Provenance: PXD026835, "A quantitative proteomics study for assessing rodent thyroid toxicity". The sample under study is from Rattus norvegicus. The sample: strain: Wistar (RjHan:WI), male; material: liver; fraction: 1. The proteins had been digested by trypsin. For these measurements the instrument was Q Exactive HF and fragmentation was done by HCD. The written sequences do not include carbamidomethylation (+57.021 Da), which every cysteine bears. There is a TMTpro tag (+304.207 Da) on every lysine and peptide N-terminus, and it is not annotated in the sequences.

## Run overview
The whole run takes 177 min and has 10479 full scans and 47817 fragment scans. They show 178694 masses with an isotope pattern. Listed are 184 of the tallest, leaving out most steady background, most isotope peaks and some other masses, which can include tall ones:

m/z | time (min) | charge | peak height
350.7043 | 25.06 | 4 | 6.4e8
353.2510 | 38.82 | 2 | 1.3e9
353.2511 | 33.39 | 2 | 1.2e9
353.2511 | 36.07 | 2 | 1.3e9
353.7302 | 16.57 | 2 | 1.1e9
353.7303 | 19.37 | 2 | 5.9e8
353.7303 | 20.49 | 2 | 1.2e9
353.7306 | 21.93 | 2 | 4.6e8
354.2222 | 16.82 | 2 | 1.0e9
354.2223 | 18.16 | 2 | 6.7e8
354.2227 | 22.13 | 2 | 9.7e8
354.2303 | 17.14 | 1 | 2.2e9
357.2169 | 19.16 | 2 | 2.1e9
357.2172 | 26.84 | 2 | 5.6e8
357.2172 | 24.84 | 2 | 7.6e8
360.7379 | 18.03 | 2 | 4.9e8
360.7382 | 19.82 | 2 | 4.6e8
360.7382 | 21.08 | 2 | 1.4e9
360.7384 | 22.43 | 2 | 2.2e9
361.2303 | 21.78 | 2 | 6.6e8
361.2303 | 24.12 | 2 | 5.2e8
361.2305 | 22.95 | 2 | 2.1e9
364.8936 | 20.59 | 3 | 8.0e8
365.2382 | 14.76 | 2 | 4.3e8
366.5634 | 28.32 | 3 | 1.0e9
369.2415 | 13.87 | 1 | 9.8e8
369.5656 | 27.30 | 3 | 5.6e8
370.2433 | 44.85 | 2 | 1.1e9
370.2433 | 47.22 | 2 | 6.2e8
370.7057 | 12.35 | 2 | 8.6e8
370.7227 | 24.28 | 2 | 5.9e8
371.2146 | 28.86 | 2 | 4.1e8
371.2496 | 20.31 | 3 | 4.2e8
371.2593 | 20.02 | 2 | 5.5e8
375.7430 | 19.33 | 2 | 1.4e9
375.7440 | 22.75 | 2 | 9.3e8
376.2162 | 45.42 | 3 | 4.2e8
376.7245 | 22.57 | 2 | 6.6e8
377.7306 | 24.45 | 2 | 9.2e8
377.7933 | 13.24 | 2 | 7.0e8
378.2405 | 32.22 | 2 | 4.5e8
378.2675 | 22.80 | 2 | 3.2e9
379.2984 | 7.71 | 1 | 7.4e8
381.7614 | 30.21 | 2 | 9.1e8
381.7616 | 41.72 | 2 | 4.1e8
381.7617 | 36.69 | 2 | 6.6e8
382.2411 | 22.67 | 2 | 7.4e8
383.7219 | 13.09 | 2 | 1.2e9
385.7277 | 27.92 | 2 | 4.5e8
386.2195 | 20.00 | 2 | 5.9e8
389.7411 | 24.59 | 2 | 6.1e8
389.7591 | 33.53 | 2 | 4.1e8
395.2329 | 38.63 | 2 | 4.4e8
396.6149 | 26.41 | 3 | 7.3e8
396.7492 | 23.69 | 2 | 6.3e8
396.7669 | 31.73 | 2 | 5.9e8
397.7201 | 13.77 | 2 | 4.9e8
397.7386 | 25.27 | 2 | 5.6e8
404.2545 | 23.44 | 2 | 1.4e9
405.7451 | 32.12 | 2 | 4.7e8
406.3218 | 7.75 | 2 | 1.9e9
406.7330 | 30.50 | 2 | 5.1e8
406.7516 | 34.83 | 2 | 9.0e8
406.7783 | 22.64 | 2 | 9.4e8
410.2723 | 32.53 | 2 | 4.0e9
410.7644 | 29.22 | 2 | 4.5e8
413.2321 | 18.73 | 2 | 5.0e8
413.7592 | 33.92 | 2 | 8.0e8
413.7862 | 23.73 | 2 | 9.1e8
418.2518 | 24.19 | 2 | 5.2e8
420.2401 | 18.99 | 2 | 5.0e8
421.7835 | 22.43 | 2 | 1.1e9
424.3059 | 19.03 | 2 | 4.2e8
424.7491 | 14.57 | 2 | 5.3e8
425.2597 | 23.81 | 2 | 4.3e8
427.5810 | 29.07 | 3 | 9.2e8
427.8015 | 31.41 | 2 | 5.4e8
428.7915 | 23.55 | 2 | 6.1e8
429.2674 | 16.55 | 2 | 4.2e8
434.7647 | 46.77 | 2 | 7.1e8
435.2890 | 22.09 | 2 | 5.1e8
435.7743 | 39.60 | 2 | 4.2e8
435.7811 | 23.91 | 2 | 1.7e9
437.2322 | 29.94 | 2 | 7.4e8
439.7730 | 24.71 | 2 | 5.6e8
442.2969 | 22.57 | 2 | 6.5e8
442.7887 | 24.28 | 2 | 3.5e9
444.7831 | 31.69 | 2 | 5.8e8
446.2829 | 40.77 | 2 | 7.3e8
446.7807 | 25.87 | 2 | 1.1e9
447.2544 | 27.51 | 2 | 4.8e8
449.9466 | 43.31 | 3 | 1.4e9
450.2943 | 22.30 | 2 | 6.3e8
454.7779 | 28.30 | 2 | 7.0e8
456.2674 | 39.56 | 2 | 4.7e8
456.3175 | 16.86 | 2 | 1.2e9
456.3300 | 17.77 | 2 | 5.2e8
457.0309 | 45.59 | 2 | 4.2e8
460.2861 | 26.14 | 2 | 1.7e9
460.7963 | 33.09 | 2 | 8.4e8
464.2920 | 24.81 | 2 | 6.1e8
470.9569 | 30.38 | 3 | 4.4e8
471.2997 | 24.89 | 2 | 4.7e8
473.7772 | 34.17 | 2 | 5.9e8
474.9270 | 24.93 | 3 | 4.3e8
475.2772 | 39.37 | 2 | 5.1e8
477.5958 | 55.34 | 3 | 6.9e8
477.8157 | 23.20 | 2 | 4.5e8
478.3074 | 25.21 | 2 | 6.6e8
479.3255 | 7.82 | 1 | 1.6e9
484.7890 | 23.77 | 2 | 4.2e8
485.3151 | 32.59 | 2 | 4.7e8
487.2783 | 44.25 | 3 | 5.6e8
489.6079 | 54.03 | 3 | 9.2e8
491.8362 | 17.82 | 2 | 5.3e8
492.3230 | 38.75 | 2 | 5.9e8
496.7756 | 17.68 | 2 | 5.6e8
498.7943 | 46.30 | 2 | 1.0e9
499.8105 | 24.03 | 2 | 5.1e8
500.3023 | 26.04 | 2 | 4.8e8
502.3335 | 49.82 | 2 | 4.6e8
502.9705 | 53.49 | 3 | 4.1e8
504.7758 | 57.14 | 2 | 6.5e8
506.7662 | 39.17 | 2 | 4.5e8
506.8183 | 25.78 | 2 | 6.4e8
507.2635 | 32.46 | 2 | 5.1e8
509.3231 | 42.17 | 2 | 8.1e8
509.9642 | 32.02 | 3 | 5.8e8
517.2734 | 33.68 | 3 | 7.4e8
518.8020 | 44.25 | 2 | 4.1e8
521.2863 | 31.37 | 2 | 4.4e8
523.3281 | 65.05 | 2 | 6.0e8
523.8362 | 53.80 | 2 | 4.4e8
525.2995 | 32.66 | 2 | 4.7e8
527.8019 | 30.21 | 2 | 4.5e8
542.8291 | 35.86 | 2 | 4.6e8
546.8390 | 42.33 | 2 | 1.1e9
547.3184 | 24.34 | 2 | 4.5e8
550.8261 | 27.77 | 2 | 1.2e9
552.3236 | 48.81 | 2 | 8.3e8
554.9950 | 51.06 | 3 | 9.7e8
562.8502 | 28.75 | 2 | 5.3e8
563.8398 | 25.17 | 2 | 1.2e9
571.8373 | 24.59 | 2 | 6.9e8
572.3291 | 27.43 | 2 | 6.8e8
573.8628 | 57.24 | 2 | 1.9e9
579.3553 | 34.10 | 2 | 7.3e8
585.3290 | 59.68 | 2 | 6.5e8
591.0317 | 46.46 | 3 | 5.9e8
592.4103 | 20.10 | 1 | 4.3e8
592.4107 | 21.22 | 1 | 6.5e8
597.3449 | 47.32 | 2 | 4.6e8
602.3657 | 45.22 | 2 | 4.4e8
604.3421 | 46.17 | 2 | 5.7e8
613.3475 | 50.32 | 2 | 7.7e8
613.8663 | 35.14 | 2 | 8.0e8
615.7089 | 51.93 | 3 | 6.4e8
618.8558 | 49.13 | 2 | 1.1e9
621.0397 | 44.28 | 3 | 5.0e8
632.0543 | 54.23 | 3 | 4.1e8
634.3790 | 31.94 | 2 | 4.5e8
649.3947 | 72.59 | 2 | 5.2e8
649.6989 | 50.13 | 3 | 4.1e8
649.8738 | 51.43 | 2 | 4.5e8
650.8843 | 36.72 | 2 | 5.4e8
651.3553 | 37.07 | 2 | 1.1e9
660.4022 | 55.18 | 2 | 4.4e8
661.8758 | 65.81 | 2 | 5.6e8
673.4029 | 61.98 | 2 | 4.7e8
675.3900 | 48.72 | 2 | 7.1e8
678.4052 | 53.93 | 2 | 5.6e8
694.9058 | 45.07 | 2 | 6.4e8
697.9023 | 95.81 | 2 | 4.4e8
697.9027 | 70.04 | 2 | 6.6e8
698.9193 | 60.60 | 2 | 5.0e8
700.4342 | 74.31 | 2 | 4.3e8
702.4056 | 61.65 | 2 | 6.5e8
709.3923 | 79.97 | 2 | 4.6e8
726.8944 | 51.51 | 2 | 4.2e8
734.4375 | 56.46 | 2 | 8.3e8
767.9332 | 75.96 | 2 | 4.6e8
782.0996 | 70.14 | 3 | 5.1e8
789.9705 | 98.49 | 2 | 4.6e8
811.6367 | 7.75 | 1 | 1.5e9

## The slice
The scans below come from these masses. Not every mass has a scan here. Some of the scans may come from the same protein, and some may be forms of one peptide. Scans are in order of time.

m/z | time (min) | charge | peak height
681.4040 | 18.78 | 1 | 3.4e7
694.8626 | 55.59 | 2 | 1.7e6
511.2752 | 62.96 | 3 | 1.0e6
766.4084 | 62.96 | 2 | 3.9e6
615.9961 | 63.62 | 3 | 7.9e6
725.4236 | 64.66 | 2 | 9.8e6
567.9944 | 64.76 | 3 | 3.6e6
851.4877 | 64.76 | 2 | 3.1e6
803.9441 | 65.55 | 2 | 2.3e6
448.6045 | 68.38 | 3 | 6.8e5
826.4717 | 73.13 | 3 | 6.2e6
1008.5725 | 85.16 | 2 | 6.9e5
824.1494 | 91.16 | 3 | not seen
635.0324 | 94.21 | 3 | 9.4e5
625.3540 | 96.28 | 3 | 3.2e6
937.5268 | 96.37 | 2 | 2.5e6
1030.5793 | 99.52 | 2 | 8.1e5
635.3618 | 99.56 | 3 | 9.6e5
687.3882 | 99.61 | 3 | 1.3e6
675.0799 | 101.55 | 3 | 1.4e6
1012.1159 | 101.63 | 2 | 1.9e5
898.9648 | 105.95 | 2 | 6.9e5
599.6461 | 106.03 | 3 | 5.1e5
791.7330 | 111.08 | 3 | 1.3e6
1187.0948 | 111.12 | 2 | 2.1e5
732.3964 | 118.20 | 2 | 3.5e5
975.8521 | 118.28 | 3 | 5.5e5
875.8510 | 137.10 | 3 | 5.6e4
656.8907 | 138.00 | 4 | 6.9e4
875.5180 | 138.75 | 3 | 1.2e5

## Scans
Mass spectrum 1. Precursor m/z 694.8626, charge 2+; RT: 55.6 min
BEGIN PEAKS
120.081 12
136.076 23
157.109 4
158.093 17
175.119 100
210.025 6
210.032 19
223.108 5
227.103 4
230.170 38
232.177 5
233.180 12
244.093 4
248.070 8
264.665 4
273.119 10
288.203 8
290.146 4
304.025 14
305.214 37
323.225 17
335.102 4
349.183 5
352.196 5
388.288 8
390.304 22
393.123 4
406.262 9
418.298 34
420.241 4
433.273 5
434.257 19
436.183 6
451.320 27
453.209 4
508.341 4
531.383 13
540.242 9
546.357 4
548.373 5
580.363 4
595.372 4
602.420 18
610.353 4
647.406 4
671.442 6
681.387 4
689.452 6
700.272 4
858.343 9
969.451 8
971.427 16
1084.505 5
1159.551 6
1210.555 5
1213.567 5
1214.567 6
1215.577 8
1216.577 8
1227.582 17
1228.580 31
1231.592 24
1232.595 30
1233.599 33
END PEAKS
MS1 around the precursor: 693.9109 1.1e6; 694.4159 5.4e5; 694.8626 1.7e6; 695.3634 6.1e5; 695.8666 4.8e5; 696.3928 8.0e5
Ranking:
#1 ILASCSYDR (99%)
Protein: Protein SEC13 homolog (Sec13, Q5XFW8)
Fragment matches: y1+ (175.119), intact tag (305.214), b1+ (418.298), imm(Y) (136.076), a1+ (390.304), b3+ (602.420), y1-NH3+ (158.093), y8+ (971.427), b2+ (531.383), y2-NH3+ (273.119), y4+ (540.242), y7+ (858.343), b4+ (689.452), b4-H2O+ (671.442), y3-NH3+ (436.183), y2+ (290.146), int SCS (335.102), y1-H2O+ (157.109), y5+ (700.272), y3+ (453.209)

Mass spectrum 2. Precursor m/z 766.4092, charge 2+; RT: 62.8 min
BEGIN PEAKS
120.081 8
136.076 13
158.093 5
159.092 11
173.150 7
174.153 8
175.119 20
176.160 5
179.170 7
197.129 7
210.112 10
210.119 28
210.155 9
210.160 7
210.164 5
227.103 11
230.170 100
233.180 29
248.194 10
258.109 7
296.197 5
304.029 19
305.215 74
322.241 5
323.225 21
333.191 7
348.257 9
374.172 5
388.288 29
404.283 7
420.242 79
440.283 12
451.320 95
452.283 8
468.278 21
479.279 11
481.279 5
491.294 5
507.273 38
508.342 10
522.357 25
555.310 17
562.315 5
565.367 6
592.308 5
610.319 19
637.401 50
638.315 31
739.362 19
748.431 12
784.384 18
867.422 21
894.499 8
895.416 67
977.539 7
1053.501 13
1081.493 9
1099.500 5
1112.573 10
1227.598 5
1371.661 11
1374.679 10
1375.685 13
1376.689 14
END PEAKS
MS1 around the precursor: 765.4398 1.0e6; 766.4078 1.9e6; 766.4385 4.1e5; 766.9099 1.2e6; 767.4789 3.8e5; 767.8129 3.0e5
Ranking:
#1 DSMEQWK (98%)
Protein: Sterol 26-hydroxylase, mitochondrial (Cyp27a1, P17178)
Fragment matches: y1+ (451.320), b1+ (420.242), intact tag (305.215), b5+ (895.416), y2+ (637.401), b2+ (507.273), b3+ (638.315), a5+ (867.422), a3+ (610.319), a6+ (1053.501), y3-NH3+ (748.431), a2+ (479.279), imm(W) (159.092), y6+ (1112.573), b6+ (1081.493), y4+ (894.499)

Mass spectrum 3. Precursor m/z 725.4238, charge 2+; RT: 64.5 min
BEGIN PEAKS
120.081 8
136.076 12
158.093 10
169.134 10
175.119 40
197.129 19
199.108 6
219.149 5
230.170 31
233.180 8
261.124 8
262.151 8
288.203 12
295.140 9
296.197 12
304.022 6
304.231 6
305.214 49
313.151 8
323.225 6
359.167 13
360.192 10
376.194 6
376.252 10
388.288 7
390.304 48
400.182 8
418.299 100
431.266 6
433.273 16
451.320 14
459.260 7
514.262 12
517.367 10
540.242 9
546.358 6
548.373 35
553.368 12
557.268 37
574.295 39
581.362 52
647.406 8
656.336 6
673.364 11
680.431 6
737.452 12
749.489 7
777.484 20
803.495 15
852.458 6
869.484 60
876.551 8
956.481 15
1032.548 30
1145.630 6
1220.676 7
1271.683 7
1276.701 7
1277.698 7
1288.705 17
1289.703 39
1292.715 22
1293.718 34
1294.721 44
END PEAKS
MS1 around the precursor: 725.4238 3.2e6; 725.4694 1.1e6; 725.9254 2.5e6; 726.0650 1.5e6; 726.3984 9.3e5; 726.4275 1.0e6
Ranking:
#1 LYPVVPTNSR (99%)
Protein: Sterol 26-hydroxylase, mitochondrial (Cyp27a1, P17178)
Fragment matches: b1+ (418.299), y8+ (869.484), b2+ (581.362), intact tag (305.214), a1+ (390.304), y1+ (175.119), y5+ (574.295), y5-NH3+ (557.268), y9+ (1032.548), b4+ (777.484), int PV (197.129), y3-NH3+ (359.167), imm(Y) (136.076), int PVV (296.197), a2+ (553.368), y6+ (673.364), int PV-CO (169.134), int YPV (360.192), y1-NH3+ (158.093), int PTN-H2O (295.140), y2+ (262.151), int PTNS (400.182), int PTN (313.151), b5+ (876.551), int YP (261.124), int YPVV (459.260), a4+ (749.489), y8-NH3+ (852.458), y3+ (376.194), y6-NH3+ (656.336), int PT (199.108)

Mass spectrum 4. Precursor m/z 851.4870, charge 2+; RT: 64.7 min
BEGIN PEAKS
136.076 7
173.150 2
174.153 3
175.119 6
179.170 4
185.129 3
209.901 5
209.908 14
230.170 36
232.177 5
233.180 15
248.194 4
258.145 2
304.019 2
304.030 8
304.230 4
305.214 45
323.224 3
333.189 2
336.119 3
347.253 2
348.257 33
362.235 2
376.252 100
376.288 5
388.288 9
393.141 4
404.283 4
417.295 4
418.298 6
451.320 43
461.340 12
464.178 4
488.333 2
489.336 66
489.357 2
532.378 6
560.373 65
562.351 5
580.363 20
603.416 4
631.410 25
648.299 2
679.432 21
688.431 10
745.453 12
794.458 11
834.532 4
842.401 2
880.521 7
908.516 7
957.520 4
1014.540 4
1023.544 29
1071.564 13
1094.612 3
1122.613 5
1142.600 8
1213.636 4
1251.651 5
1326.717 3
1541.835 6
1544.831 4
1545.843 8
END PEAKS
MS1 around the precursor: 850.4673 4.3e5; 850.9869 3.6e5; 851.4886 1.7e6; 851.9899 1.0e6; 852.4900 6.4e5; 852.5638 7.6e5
Ranking:
#1 ALAAGGYDVEK (99%)
Protein: Histone H1.5 (H1-5, D3ZBN0)
Fragment matches: b1+ (376.252), b2+ (489.336), b3+ (560.373), intact tag (305.214), y1+ (451.320), a1+ (348.257), b8+ (1023.544), b4+ (631.410), y3+ (679.432), y2+ (580.363), y7+ (1071.564), a2+ (461.340), b6+ (745.453), y4+ (794.458), b5+ (688.431), y8+ (1142.600), imm(Y) (136.076), b7+ (908.516), a7+ (880.521), a3+ (532.378), b10+ (1251.651), b9+ (1122.613), y2-H2O+ (562.351), int GGYD (393.141), y5+ (957.520), y9+ (1213.636), y6+ (1014.540), a4+ (603.416), a9+ (1094.612), int GYD (336.119), y10+ (1326.717), int LA (185.129)

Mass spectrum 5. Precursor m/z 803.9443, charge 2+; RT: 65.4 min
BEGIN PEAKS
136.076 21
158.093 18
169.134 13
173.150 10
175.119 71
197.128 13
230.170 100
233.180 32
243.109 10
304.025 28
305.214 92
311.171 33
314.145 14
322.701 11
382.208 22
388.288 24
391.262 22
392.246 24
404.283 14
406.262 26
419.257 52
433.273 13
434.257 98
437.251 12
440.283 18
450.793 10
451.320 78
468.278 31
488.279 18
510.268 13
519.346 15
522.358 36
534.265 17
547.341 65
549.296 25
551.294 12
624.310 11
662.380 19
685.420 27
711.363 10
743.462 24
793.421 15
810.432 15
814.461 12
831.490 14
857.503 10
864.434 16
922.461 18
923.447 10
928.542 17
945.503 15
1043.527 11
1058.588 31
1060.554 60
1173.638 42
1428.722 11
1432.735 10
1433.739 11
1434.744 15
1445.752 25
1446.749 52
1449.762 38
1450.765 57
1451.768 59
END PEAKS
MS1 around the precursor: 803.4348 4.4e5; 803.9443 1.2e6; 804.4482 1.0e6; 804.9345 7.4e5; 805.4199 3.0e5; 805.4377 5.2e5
Ranking:
#1 ELPVNAQNYVR (99%)
Protein: Adenylosuccinate synthetase isozyme 2 (Adss2, A6JGD7)
Fragment matches: b1+ (434.257), intact tag (305.214), y1+ (175.119), b2+ (547.341), y9+ (1060.554), y10+ (1173.638), int PVN (311.171), a1+ (406.262), b4+ (743.462), int PVNA (382.208), imm(Y) (136.076), y1-NH3+ (158.093), y4-NH3+ (534.265), b6+ (928.542), y7+ (864.434), a2+ (519.346), int NAQ (314.145), int PVNAQ (510.268), y3+ (437.251), y4+ (551.294), int PVNAQN (624.310), y9-NH3+ (1043.527), b5+ (857.503)

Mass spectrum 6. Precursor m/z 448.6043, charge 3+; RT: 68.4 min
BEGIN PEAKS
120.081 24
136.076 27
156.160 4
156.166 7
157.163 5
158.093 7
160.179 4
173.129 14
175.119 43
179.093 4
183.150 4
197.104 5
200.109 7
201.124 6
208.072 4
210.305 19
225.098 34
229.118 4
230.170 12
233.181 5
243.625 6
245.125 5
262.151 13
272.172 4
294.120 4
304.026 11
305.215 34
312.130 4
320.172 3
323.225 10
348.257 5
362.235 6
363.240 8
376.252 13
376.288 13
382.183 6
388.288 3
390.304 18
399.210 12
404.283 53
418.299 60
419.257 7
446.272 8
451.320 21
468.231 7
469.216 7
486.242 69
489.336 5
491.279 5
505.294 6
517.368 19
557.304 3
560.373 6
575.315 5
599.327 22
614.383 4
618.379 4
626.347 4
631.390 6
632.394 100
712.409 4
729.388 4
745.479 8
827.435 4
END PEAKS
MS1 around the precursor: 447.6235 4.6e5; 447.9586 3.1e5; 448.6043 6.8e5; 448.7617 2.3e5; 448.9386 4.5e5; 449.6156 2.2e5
Ranking:
#1 VLDIISHSR (99%)
Protein: Large ribosomal subunit protein mL37 (Mrpl37, Q6AXT0)
Fragment matches: b3+ (632.394), y4+ (486.242), b1+ (404.283), y1+ (175.119), int SH (225.098), intact tag (305.215), y5+ (599.327), b2+ (517.368), int IS-CO (173.129), a1+ (376.288), y2+ (262.151), y3+ (399.210), b4+ (745.479), y4-H2O+ (468.231), y1-NH3+ (158.093), y4-NH3+ (469.216), y3++ (200.109), y4++ (243.625), int IS (201.124), y3-NH3+ (382.183), int SH-CO (197.104), y2-NH3+ (245.125), y7+ (827.435), int SHS (312.130), b3-H2O+ (614.383), int LD (229.118), int SHS-H2O (294.120), y6+ (712.409)

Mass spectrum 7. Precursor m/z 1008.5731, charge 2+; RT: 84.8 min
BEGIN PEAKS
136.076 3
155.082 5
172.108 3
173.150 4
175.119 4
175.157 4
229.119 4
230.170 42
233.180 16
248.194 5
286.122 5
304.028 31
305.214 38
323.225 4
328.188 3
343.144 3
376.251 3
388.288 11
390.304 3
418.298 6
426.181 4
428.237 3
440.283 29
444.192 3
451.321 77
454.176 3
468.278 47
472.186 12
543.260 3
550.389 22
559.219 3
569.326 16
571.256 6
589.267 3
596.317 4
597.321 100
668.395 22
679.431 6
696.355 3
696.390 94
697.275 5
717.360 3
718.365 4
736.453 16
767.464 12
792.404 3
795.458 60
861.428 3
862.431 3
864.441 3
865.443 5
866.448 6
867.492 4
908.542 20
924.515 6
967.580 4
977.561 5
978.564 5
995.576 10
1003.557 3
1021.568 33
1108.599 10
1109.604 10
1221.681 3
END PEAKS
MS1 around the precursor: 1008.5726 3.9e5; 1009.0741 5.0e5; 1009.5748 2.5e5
Ranking:
#1 YEVVLSPGMGEVK (99%)
Protein: Sterol 26-hydroxylase, mitochondrial (Cyp27a1, P17178)
Fragment matches: b2+ (597.321), b3+ (696.390), y1+ (451.321), b4+ (795.458), b1+ (468.278), intact tag (305.214), y7+ (1021.568), a1+ (440.283), y2+ (550.389), a3+ (668.395), b5+ (908.542), y4+ (736.453), a2+ (569.326), int PGMGE (472.186), a4+ (767.464), b6+ (995.576), y8+ isotope (1109.604), y8+ (1108.599), int PGMGEV (571.256), y3+ (679.431), y6+ (924.515), int PG (155.082), b6-H2O+ isotope (978.564), b6-H2O+ (977.561), int PGM (286.122), a6+ (967.580), y5+ (867.492), int EV (229.119), imm(Y) (136.076), int EVV (328.188), y9+ (1221.681), y7-H2O+ (1003.557), int PGMG (343.144)

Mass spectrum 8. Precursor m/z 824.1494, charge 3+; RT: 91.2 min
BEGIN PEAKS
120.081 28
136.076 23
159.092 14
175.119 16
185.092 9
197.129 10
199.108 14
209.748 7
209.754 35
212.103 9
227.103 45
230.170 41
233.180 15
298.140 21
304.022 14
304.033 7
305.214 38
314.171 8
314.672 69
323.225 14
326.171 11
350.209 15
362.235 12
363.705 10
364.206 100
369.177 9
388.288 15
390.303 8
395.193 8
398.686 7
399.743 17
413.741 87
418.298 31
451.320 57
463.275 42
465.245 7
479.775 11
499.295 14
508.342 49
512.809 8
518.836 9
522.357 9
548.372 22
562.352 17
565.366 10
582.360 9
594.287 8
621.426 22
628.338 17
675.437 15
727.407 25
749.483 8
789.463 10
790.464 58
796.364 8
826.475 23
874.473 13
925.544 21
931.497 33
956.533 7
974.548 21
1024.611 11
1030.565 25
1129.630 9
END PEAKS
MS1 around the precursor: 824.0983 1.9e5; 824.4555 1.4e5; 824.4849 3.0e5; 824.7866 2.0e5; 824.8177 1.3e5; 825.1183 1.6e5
Ranking:
#1 GHEVVVVVPEVSWQLGK (99%)
Protein: UDP-glucuronosyltransferase 1A7 (Ugt1a7, Q64633)
Fragment matches: b4++ (364.206), b5++ (413.741), b3++ (314.672), y1+ (451.320), y2+ (508.342), int PE (227.103), b6++ (463.275), intact tag (305.214), b4+ (727.407), b5+ (826.475), y3+ (621.426), b6+ (925.544), b3+ (628.338), int PE-CO (199.108), imm(W) (159.092), b2+ (499.295), b1+ (362.235), int VPE (326.171), b7+ (1024.611), int VP (197.129), y4+ (749.483), b7++ (512.809), int HEVV (465.245)

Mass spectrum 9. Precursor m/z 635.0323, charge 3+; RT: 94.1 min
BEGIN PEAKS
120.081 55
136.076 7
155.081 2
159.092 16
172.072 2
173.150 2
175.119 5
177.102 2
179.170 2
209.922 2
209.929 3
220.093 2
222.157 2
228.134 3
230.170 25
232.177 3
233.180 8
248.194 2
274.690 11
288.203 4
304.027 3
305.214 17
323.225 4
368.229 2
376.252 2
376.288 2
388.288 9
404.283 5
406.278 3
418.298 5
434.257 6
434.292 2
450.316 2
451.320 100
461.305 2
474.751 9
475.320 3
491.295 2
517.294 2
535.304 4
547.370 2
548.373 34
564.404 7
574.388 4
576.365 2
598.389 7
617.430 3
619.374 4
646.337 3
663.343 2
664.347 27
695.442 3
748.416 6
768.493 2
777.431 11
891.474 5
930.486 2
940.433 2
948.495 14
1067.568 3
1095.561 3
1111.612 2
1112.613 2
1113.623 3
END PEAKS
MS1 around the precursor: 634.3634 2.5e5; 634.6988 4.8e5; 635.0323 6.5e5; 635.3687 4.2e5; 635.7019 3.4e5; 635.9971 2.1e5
Ranking:
#1 ETEINGFLFPK (99%)
Protein: Sterol 26-hydroxylase, mitochondrial (Cyp27a1, P17178)
Fragment matches: y1+ (451.320), imm(F) (120.081), y2+ (548.373), b3+ (664.347), intact tag (305.214), b6+ (948.495), y2++ (274.690), b4+ (777.431), b1+ (434.257), b5+ (891.474), b2+ (535.304), a7+ (1067.568), y3+ (695.442), int IN (228.134), b3-H2O+ (646.337), b7+ (1095.561), int NG (172.072), b2-H2O+ (517.294), y1-NH3+ (434.292), b6-H2O+ (930.486)

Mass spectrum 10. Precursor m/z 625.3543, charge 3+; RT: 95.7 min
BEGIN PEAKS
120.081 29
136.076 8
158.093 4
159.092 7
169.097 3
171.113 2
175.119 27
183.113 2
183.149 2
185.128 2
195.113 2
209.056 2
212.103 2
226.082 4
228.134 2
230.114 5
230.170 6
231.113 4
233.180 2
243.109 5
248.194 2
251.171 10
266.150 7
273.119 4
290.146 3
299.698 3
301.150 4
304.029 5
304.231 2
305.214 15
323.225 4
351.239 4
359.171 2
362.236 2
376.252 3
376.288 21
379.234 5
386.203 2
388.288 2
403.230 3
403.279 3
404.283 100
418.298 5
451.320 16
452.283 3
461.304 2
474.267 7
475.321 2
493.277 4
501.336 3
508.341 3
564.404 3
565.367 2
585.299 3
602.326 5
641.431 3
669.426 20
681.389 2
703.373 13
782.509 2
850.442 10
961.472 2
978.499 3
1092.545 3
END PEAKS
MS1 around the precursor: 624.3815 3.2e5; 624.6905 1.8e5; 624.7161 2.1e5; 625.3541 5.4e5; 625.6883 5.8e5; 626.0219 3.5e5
Ranking:
#1 VPPAINQFTQALDR (99%)
Protein: Large ribosomal subunit protein eL8 (Rpl7a, P62425)
Fragment matches: b1+ (404.283), imm(F) (120.081), y1+ (175.119), a1+ (376.288), b4+ (669.426), intact tag (305.214), y6+ (703.373), y7+ (850.442), y4+ (474.267), int PPA (266.150), int TQ (230.114), y5+ (602.326), int NQ (243.109), int PPAI (379.234), y1-NH3+ (158.093), y2-NH3+ (273.119), int PPAIN (493.277), int TQA (301.150), y2+ (290.146), y3+ (403.230), y9+ (1092.545), int PA (169.097), a4+ (641.431), y5-NH3+ (585.299), b2+ (501.336), y8+ (978.499), int PP (195.113), y8-NH3+ (961.472), int TQ-H2O (212.103), int IN (228.134), y3-NH3+ (386.203), b5+ (782.509), int AI (185.128)

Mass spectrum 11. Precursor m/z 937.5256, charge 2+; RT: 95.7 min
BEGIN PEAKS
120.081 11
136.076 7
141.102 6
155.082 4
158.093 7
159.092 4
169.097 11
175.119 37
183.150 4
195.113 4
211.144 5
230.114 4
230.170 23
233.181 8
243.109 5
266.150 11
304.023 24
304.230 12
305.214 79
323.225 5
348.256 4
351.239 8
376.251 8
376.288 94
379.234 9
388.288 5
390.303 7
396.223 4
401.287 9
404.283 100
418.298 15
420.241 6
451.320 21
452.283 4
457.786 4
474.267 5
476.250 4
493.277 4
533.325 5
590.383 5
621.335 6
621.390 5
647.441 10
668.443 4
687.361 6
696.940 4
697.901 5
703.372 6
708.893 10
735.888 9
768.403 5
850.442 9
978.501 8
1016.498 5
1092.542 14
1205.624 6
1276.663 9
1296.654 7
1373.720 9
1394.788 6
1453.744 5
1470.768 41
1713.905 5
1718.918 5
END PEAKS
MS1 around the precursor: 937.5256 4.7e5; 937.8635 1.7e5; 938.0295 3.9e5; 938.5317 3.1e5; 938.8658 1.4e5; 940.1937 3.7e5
The same neutral mass as scan 10, at another charge and at about the same time. The peaks in common include that scan's b1+, y1+, y4+, y6+, y7+, y8+ and y9+.
Ranking:
#1 VPPAINQFTQALDR (99%)
Protein: Large ribosomal subunit protein eL8 (Rpl7a, P62425)
Fragment matches: b1+ (404.283), a1+ (376.288), intact tag (305.214), y13+ (1470.768), y1+ (175.119), y9+ (1092.542), int PA (169.097), imm(F) (120.081), int PPA (266.150), y12+ (1373.720), y13++ (735.888), int PPAI (379.234), y11+ (1276.663), y7+ (850.442), y8+ (978.501), y1-NH3+ (158.093), int PPAINQ (621.335), y6+ (703.372), y12++ (687.361), y10+ (1205.624), int PA-CO (141.102), int NQ (243.109), y4+ (474.267), y13-NH3+ (1453.744), int PPAIN (493.277), int TQ (230.114), int PAIN (396.223), int PP (195.113)

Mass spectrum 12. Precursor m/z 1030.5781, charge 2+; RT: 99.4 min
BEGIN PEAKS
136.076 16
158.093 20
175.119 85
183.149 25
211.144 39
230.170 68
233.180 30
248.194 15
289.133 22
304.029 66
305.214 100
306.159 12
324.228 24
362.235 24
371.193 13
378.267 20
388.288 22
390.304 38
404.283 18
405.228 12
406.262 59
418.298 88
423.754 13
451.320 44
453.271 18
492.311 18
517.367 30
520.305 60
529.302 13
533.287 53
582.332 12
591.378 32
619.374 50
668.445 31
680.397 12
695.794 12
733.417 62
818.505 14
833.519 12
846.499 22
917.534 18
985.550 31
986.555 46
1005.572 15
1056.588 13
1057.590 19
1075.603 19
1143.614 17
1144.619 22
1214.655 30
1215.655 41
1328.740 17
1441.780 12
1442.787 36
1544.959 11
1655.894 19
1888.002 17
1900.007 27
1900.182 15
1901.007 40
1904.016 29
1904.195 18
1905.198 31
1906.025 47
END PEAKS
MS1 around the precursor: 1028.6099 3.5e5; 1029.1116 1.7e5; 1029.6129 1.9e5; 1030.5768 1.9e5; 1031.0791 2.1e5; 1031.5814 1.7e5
Ranking:
#1 TNVNLASAPLLEQVMR (99%)
Protein: Sterol 26-hydroxylase, mitochondrial (Cyp27a1, P17178)
Fragment matches: intact tag (305.214), y1+ (175.119), b4+ (733.417), b2+ (520.305), b1+ (406.262), y4+ (533.287), b3+ (619.374), b7-H2O+ (986.555), y11+ isotope (1215.655), a3+ (591.378), y8+ (985.550), y11+ (1214.655), int PLL (324.228), y10+ isotope (1144.619), y2-NH3+ (289.133), b5+ (846.499), y1-NH3+ (158.093), a1+ (378.267), b8+ (1075.603), b8-H2O+ (1057.590), a2+ (492.311), int PLLE (453.271), b6+ (917.534), y10+ (1143.614), a5+ (818.505), y9+ (1056.588), int LEQ (371.193), int PLLEQV (680.397), y13+ (1441.780), y2+ (306.159), y3+ (405.228)

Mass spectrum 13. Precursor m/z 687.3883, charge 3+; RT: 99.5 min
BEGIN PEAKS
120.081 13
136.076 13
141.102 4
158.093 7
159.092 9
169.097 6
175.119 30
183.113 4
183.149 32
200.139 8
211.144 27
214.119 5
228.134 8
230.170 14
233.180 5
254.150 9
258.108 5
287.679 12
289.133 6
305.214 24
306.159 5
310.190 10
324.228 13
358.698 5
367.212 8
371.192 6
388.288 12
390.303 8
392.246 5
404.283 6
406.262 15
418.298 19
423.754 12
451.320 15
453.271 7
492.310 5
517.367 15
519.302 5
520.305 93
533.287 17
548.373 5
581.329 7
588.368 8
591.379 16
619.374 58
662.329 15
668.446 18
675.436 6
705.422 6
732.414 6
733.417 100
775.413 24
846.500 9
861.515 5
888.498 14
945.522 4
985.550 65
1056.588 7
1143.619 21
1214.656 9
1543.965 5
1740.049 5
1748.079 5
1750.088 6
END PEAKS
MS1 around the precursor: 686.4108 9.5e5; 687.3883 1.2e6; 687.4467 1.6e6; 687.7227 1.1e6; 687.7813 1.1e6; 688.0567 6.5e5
Same neutral mass as scan 12, at another charge and at about the same time. Recurring here: scan 12's b5+, y1+, y2+, y4+, y8+, y9+, y10+ and y11+.
Ranking:
#1 TNVNLASAPLLEQVMR (99%)
Protein: Sterol 26-hydroxylase, mitochondrial (Cyp27a1, P17178)
Fragment matches: b4+ (733.417), b2+ (520.305), y8+ (985.550), b3+ (619.374), int PL-CO (183.149), y1+ (175.119), int PL (211.144), intact tag (305.214), y6+ (775.413), y10+ (1143.619), y4+ (533.287), a3+ (591.379), y5+ (662.329), b1+ (406.262), y7+ (888.498), int PLL (324.228), y11+ (1214.656), b5+ (846.500), int NL (228.134), int NL-CO (200.139), int PLLEQ (581.329), y1-NH3+ (158.093), int PLLE (453.271), y9+ (1056.588), a4+ (705.422), y2-NH3+ (289.133), int LEQ (371.192), int AP (169.097), int NV (214.119), int EQ (258.108), y2+ (306.159), a2+ (492.310), int AP-CO (141.102)
Likely co-fragmented peptide: LVTGWVKPIIIGR/3 at m/z 687.45, with b2+ (517.367), y6+ (668.446), b4+ (675.436), b5+ (861.515), y11+ (1543.965)

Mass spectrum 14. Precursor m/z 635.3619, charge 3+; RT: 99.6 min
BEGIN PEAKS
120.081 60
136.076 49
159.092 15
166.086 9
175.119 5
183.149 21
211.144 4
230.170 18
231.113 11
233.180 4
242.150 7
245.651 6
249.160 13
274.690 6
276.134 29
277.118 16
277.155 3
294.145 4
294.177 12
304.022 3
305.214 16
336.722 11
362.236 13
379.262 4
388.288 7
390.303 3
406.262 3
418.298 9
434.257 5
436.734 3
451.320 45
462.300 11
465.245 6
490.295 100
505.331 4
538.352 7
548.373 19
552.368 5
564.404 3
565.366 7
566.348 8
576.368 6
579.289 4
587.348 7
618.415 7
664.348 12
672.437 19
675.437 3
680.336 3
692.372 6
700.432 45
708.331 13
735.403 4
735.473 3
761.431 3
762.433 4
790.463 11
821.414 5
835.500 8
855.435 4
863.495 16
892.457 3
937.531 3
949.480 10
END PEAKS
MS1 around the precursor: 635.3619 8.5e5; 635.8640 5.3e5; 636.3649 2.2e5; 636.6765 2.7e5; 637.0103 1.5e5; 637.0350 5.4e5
Against scan 9, this peptide measures about 0.99 Da heavier. Recurring here: scan 9's b1+, b3+, y1+, y2+ and y2++. Moved by the same mass: that scan's b5+ to 892.457, b6+ to 949.480.
Ranking:
#1 ETEIN(deam)GFLFPK (98%)
Protein: Sterol 26-hydroxylase, mitochondrial (Cyp27a1, P17178)
Fragment matches: imm(F) (120.081), y1+ (451.320), y2+ (548.373), intact tag (305.214), b3+ (664.348), b6+ (949.480), y2++ (274.690), b1+ (434.257), b5+ (892.457), a1+ (406.262)

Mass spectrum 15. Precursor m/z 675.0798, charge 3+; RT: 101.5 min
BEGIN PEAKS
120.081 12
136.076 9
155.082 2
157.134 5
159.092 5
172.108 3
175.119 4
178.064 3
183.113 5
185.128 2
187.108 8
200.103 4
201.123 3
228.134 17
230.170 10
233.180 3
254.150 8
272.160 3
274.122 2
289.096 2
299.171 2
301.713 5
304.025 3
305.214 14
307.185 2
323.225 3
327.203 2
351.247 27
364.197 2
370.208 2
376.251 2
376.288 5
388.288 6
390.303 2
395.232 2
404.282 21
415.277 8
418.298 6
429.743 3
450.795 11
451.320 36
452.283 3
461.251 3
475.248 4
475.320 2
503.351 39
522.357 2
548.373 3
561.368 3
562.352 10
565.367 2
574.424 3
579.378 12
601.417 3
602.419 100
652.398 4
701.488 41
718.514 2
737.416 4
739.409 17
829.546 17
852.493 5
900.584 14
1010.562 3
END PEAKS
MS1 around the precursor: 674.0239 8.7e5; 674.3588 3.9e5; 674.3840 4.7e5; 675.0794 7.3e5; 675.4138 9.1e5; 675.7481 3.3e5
Ranking:
#1 VVVVQAISALCQK (99%)
Protein: Coatomer subunit gamma-1 (Copg1, Q4AEF8)
Fragment matches: b3+ (602.419), b4+ (701.488), b2+ (503.351), y1+ (451.320), b1+ (404.282), int VQ (228.134), y3+ (739.409), b5+ (829.546), intact tag (305.214), b6+ (900.584), y2+ (579.378), y2-NH3+ (562.352), int AIS-H2O (254.150), y4+ (852.493), int IS-H2O (183.113), a1+ (376.288), int AI-CO (157.134), int QA (200.103), int IS (201.123), a3+ (574.424), y6+ (1010.562), int AIS (272.160), y2-H2O+ (561.368), int QA-CO (172.108), int VQA (299.171), int CQ (289.096), y3++ (370.208), int LC (274.122), int AI (185.128), int VVQ (327.203)

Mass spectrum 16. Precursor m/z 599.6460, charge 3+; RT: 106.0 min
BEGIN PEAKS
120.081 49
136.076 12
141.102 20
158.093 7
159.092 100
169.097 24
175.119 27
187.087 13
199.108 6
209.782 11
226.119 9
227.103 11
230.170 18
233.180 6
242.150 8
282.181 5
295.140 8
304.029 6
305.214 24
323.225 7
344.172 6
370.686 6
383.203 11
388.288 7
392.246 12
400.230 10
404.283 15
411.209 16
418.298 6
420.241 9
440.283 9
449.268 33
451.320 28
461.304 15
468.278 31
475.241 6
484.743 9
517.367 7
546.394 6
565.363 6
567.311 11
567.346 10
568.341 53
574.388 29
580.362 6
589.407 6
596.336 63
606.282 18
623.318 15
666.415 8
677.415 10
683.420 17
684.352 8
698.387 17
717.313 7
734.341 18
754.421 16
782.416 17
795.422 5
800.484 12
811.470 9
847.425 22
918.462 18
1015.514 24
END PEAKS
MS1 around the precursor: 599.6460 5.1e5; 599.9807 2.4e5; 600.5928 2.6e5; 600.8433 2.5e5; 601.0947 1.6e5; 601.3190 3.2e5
Ranking:
#1 SGFWPALQMNWR (99%)
Protein: Peroxisomal membrane protein 2 (Pxmp2, Q07066)
Fragment matches: imm(W) (159.092), b3+ (596.336), a3+ (568.341), imm(F) (120.081), b2+ (449.268), y1+ (175.119), int PA (169.097), y8+ (1015.514), intact tag (305.214), y6+ (847.425), int PA-CO (141.102), y7+ (918.462), y4+ (606.282), y5+ (734.341), b4+ (782.416), a4+ (754.421), b1+ (392.246), int LQ (242.150), y1-NH3+ (158.093), y5-NH3+ (717.313), y3+ (475.241), y2-NH3+ (344.172), int PAL (282.181)

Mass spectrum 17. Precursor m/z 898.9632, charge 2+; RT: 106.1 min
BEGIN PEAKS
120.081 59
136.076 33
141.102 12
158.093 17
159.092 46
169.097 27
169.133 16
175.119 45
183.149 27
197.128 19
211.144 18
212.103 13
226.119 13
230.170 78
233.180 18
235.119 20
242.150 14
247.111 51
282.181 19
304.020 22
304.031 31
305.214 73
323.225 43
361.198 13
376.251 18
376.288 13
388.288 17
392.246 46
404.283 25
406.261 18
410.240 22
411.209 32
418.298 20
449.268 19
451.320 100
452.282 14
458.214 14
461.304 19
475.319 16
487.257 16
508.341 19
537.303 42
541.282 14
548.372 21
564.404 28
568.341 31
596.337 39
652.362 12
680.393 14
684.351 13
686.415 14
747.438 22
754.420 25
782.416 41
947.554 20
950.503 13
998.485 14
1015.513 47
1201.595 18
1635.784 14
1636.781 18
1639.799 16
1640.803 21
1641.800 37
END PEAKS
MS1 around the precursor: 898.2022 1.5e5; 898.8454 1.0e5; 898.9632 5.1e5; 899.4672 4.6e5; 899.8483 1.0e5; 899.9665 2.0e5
The same neutral mass as scan 16, in a different charge state and at about the same time. The peaks in common include scan 16's b1+, b2+, b3+, b4+, y1+ and y8+.
Ranking:
#1 SGFWPALQMNWR (99%)
Protein: Peroxisomal membrane protein 2 (Pxmp2, Q07066)
Fragment matches: intact tag (305.214), imm(F) (120.081), y8+ (1015.513), b1+ (392.246), imm(W) (159.092), y1+ (175.119), b4+ (782.416), b3+ (596.337), a3+ (568.341), a4+ (754.420), int PALQ (410.240), int PAL (282.181), b2+ (449.268), y9+ (1201.595), y1-NH3+ (158.093), y8-NH3+ (998.485), int PALQM (541.282), y3-NH3+ (458.214), y2+ (361.198), b6+ (950.503)

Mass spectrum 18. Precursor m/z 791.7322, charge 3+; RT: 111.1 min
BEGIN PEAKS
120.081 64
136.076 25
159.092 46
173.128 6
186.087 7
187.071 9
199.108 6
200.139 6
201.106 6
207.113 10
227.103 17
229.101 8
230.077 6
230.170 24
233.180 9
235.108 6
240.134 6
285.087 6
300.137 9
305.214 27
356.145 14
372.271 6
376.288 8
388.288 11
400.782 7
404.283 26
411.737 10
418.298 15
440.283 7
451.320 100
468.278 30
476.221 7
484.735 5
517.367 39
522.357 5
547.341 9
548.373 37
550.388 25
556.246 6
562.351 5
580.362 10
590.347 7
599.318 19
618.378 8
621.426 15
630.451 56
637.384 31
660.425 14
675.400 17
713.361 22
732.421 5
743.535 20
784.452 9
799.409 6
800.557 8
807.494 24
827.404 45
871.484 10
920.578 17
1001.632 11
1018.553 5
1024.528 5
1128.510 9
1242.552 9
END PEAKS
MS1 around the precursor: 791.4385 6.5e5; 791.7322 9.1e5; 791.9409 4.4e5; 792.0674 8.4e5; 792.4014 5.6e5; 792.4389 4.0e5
Ranking:
#1 YMNNWDNIFSFGEK (99%)
Protein: Sterol 26-hydroxylase, mitochondrial (Cyp27a1, P17178)
Fragment matches: y1+ (451.320), imm(F) (120.081), imm(W) (159.092), b4+ (827.404), y3+ (637.384), b1+ (468.278), intact tag (305.214), imm(Y) (136.076), b3+ (713.361), b2+ (599.318), y5+ (871.484), int FS-CO (207.113), y2+ (580.362), int GE (187.071), b7+ (1242.552), y4+ (784.452), b6+ (1128.510), a1+ (440.283), a4+ (799.409), int FS (235.108), int DN (230.077), y6+ (1018.553), y2-H2O+ (562.351)

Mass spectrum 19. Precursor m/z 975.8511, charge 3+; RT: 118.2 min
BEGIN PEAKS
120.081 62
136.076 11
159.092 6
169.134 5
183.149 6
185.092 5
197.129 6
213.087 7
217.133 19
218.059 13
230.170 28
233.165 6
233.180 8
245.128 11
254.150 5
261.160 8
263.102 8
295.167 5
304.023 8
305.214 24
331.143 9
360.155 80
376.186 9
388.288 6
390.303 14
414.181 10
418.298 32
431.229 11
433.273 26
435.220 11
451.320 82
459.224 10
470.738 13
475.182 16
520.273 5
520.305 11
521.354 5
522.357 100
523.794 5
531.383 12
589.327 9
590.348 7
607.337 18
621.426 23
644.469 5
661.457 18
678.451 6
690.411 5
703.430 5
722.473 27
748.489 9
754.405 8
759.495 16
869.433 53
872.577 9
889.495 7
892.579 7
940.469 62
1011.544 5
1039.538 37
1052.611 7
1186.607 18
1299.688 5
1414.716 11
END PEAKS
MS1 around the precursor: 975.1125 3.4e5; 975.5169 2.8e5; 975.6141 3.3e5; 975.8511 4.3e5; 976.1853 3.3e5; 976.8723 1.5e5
Ranking:
#1 QSSFDAVFLDPFDVCGLTVAK isolated at M+1 (99%)
Protein: UDP-glucuronosyltransferase 1A7 (Ugt1a7, Q64633)
Fragment matches: y2+ (522.357), y1+ (451.320), int DPF (360.155), imm(F) (120.081), b6+ (940.469), b5+ (869.433), b7+ (1039.538), y4+ (722.473), b1+ (433.273), intact tag (305.214), y3+ (621.426), int PF-CO (217.133), b3+ (607.337), b8+ (1186.607), int DPFD (475.182), int CG (218.059), b10+ (1414.716), int PF (245.128), b2+ (520.305), int PFDV (459.224), b3-H2O+ (589.327), int FLD (376.186), int CGL (331.143), int FD (263.102), int FL (261.160), b4+ (754.405), y7+ (1052.611), int DP (213.087), y6+ (892.579), int FL-CO (233.165), a7+ (1011.544), int DP-CO (185.092), b9+ (1299.688)

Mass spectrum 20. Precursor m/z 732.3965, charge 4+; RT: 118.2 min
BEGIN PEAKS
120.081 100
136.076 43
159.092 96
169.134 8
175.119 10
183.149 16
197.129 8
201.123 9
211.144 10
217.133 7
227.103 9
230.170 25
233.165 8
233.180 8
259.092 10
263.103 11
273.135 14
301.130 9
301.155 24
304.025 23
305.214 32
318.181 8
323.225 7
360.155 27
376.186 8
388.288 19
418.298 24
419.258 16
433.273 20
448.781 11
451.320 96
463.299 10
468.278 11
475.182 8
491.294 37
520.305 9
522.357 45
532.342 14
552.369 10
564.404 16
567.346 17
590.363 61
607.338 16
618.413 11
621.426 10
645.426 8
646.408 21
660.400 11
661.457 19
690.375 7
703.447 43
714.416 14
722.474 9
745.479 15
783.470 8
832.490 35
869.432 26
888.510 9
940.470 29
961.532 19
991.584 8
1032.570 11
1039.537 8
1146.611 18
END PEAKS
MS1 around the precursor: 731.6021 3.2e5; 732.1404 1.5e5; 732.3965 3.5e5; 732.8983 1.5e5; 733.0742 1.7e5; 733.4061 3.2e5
Ranking:
#1 QSSFDAVFLDPFDVCGLTVAK isolated at M+2 (90%)
Protein: UDP-glucuronosyltransferase 1A7 (Ugt1a7, Q64633)
Fragment matches: imm(F) (120.081), y1+ (451.320), y2+ (522.357), intact tag (305.214), b6+ (940.470), int DPF (360.155), b5+ (869.432), b1+ (433.273), b3+ (607.338), y3+ (621.426), b2+ (520.305), y4+ (722.474), int DPFD (475.182), b7+ (1039.537), int FLD (376.186), int AVF (318.181)

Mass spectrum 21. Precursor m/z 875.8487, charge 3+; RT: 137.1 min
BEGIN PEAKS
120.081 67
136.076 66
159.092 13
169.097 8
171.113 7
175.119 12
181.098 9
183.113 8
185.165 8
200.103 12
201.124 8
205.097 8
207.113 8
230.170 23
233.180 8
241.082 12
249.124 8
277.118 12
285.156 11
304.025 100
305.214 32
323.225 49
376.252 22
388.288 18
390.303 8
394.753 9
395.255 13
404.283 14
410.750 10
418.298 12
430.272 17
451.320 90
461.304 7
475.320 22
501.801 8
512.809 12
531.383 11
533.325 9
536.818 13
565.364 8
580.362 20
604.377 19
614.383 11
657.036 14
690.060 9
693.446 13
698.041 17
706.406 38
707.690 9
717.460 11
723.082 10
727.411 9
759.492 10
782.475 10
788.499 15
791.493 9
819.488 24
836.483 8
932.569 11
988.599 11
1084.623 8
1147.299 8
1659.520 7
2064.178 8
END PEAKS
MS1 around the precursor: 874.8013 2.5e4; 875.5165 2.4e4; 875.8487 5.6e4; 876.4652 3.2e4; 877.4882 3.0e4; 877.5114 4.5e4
Ranking:
#1 AVSSGILSALGN(deam)LLAQMIEK isolated at M+1 (50%)
#2 AVSSGILSALGNLLAQMIEK isolated at M+2 (30%)
#3 AVSSGILSALGNLLAQ(deam)MIEK isolated at M+1 (10%)
A deamidated peptide is hard to tell from a heavier isotope of the unmodified one.
Protein: Peroxisomal membrane protein 2 (Pxmp2, Q07066)
Fragment matches under the best match: y1+ (451.320), b5+ (706.406), intact tag (305.214), b6+ (819.488), b1+ (376.252), b2+ (475.320), y2+ (580.362), y3+ (693.446), b7+ (932.569), a6+ (791.493)

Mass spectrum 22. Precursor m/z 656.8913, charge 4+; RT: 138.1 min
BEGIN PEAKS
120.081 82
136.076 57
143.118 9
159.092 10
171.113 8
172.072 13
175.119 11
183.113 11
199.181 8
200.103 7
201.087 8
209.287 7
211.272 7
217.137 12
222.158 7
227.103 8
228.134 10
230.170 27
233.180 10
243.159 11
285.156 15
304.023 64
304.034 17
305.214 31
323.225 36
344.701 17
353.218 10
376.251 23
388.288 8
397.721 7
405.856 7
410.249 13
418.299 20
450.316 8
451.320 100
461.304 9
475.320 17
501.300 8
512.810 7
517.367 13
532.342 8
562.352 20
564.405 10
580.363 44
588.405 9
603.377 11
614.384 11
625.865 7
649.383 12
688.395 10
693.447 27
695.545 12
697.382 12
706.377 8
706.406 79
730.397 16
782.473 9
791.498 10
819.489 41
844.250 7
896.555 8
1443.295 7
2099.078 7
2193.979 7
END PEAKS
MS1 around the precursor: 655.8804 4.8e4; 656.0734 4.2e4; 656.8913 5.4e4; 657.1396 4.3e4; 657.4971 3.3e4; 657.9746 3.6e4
Ranking:
#1 AVSSGILSALGNLLAQMIEK isolated at M+1 (90%)
Protein: Peroxisomal membrane protein 2 (Pxmp2, Q07066)
Fragment matches: y1+ (451.320), b5+ (706.406), y2+ (580.363), b6+ (819.489), intact tag (305.214), y3+ (693.447), b1+ (376.251), b3+ (562.352), b2+ (475.320), int LGN (285.156), b4+ (649.383), a6+ (791.498), b5-H2O+ (688.395)

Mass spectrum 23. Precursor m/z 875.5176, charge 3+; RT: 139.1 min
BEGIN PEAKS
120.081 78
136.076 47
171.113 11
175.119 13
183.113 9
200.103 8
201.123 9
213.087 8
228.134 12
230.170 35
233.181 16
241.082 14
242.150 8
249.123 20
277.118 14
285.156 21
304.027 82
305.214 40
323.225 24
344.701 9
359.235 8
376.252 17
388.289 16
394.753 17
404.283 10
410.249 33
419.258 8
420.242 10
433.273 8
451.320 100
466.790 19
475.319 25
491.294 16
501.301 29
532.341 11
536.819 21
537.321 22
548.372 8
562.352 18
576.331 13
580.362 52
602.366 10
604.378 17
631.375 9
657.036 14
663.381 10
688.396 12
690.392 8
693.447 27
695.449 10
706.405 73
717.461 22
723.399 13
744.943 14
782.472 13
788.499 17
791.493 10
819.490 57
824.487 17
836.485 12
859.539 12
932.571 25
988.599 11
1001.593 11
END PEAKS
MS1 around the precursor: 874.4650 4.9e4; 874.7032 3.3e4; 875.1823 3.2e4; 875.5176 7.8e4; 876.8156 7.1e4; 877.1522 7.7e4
Ranking:
#1 AVSSGILSALGNLLAQMIEK isolated at M+1 (99%)
Protein: Peroxisomal membrane protein 2 (Pxmp2, Q07066)
Fragment matches: y1+ (451.320), b5+ (706.405), b6+ (819.490), y2+ (580.362), intact tag (305.214), y3+ (693.447), b2+ (475.319), b7+ (932.571), int LGN (285.156), b3+ (562.352), y4+ (824.487), b1+ (376.252), b5-H2O+ (688.396), b8-H2O+ (1001.593), a6+ (791.493), b4-H2O+ (631.375), int ALG (242.150)

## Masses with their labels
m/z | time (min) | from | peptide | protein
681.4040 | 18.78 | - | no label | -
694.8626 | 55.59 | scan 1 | ILASCSYDR | Sec13
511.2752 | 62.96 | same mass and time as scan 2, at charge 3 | DSMEQWK | Cyp27a1
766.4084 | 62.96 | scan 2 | DSMEQWK | Cyp27a1
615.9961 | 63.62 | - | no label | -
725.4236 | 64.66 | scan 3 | LYPVVPTNSR | Cyp27a1
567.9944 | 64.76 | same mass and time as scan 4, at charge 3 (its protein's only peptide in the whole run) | ALAAGGYDVEK | H1-5 (rests on one peptide)
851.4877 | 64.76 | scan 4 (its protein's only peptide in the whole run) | ALAAGGYDVEK | H1-5 (rests on one peptide)
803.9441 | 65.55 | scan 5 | ELPVNAQNYVR | Adss2
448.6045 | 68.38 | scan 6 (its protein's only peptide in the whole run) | VLDIISHSR | Mrpl37 (rests on one peptide)
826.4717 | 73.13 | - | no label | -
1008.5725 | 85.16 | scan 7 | YEVVLSPGMGEVK | Cyp27a1
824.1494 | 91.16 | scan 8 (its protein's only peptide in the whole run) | GHEVVVVVPEVSWQLGK | Ugt1a7 (rests on one peptide)
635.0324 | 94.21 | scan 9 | ETEINGFLFPK | Cyp27a1
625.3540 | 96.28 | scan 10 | VPPAINQFTQALDR | Rpl7a
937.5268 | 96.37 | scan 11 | VPPAINQFTQALDR | Rpl7a
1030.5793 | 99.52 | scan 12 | TNVNLASAPLLEQVMR | Cyp27a1
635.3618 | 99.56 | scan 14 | ETEIN(deam)GFLFPK | Cyp27a1
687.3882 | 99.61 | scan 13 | TNVNLASAPLLEQVMR | Cyp27a1
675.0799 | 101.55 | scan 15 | VVVVQAISALCQK | Copg1
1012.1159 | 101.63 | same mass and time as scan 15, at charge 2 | VVVVQAISALCQK | Copg1
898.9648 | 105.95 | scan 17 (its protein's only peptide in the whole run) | SGFWPALQMNWR | Pxmp2 (rests on one peptide)
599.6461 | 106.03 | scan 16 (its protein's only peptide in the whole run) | SGFWPALQMNWR | Pxmp2 (rests on one peptide)
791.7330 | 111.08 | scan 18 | YMNNWDNIFSFGEK | Cyp27a1
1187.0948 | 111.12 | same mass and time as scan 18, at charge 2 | YMNNWDNIFSFGEK | Cyp27a1
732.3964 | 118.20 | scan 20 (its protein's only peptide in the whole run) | QSSFDAVFLDPFDVCGLTVAK isolated at M+2 | Ugt1a7 (rests on one peptide)
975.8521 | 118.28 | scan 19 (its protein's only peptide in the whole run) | QSSFDAVFLDPFDVCGLTVAK isolated at M+1 | Ugt1a7 (rests on one peptide)
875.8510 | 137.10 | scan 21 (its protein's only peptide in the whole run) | AVSSGILSALGN(deam)LLAQMIEK isolated at M+1 (uncertain) | Pxmp2 (rests on one peptide)
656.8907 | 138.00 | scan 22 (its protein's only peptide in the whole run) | AVSSGILSALGNLLAQMIEK isolated at M+1 | Pxmp2 (rests on one peptide)
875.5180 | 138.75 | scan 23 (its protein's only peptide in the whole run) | AVSSGILSALGNLLAQMIEK isolated at M+1 | Pxmp2 (rests on one peptide)

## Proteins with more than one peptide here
- Scans 2, 3, 7, 9, 12, 13, 14 and 18: 6 peptides of Sterol 26-hydroxylase, mitochondrial (Cyp27a1, P17178). These scans cover residues 106-121, 130-136, 273-286, 398-407, 413-423 and 500-512 of its 533 residues.
- Scans 8, 19 and 20: 2 peptides of UDP-glucuronosyltransferase 1A7 (Ugt1a7, Q64633). These scans cover residues 52-68 and 140-160 of its 531 residues.
- Scans 16, 17, 21, 22 and 23: 2 peptides of Peroxisomal membrane protein 2 (Pxmp2, Q07066). These scans cover residues 38-57 and 145-156 of its 194 residues.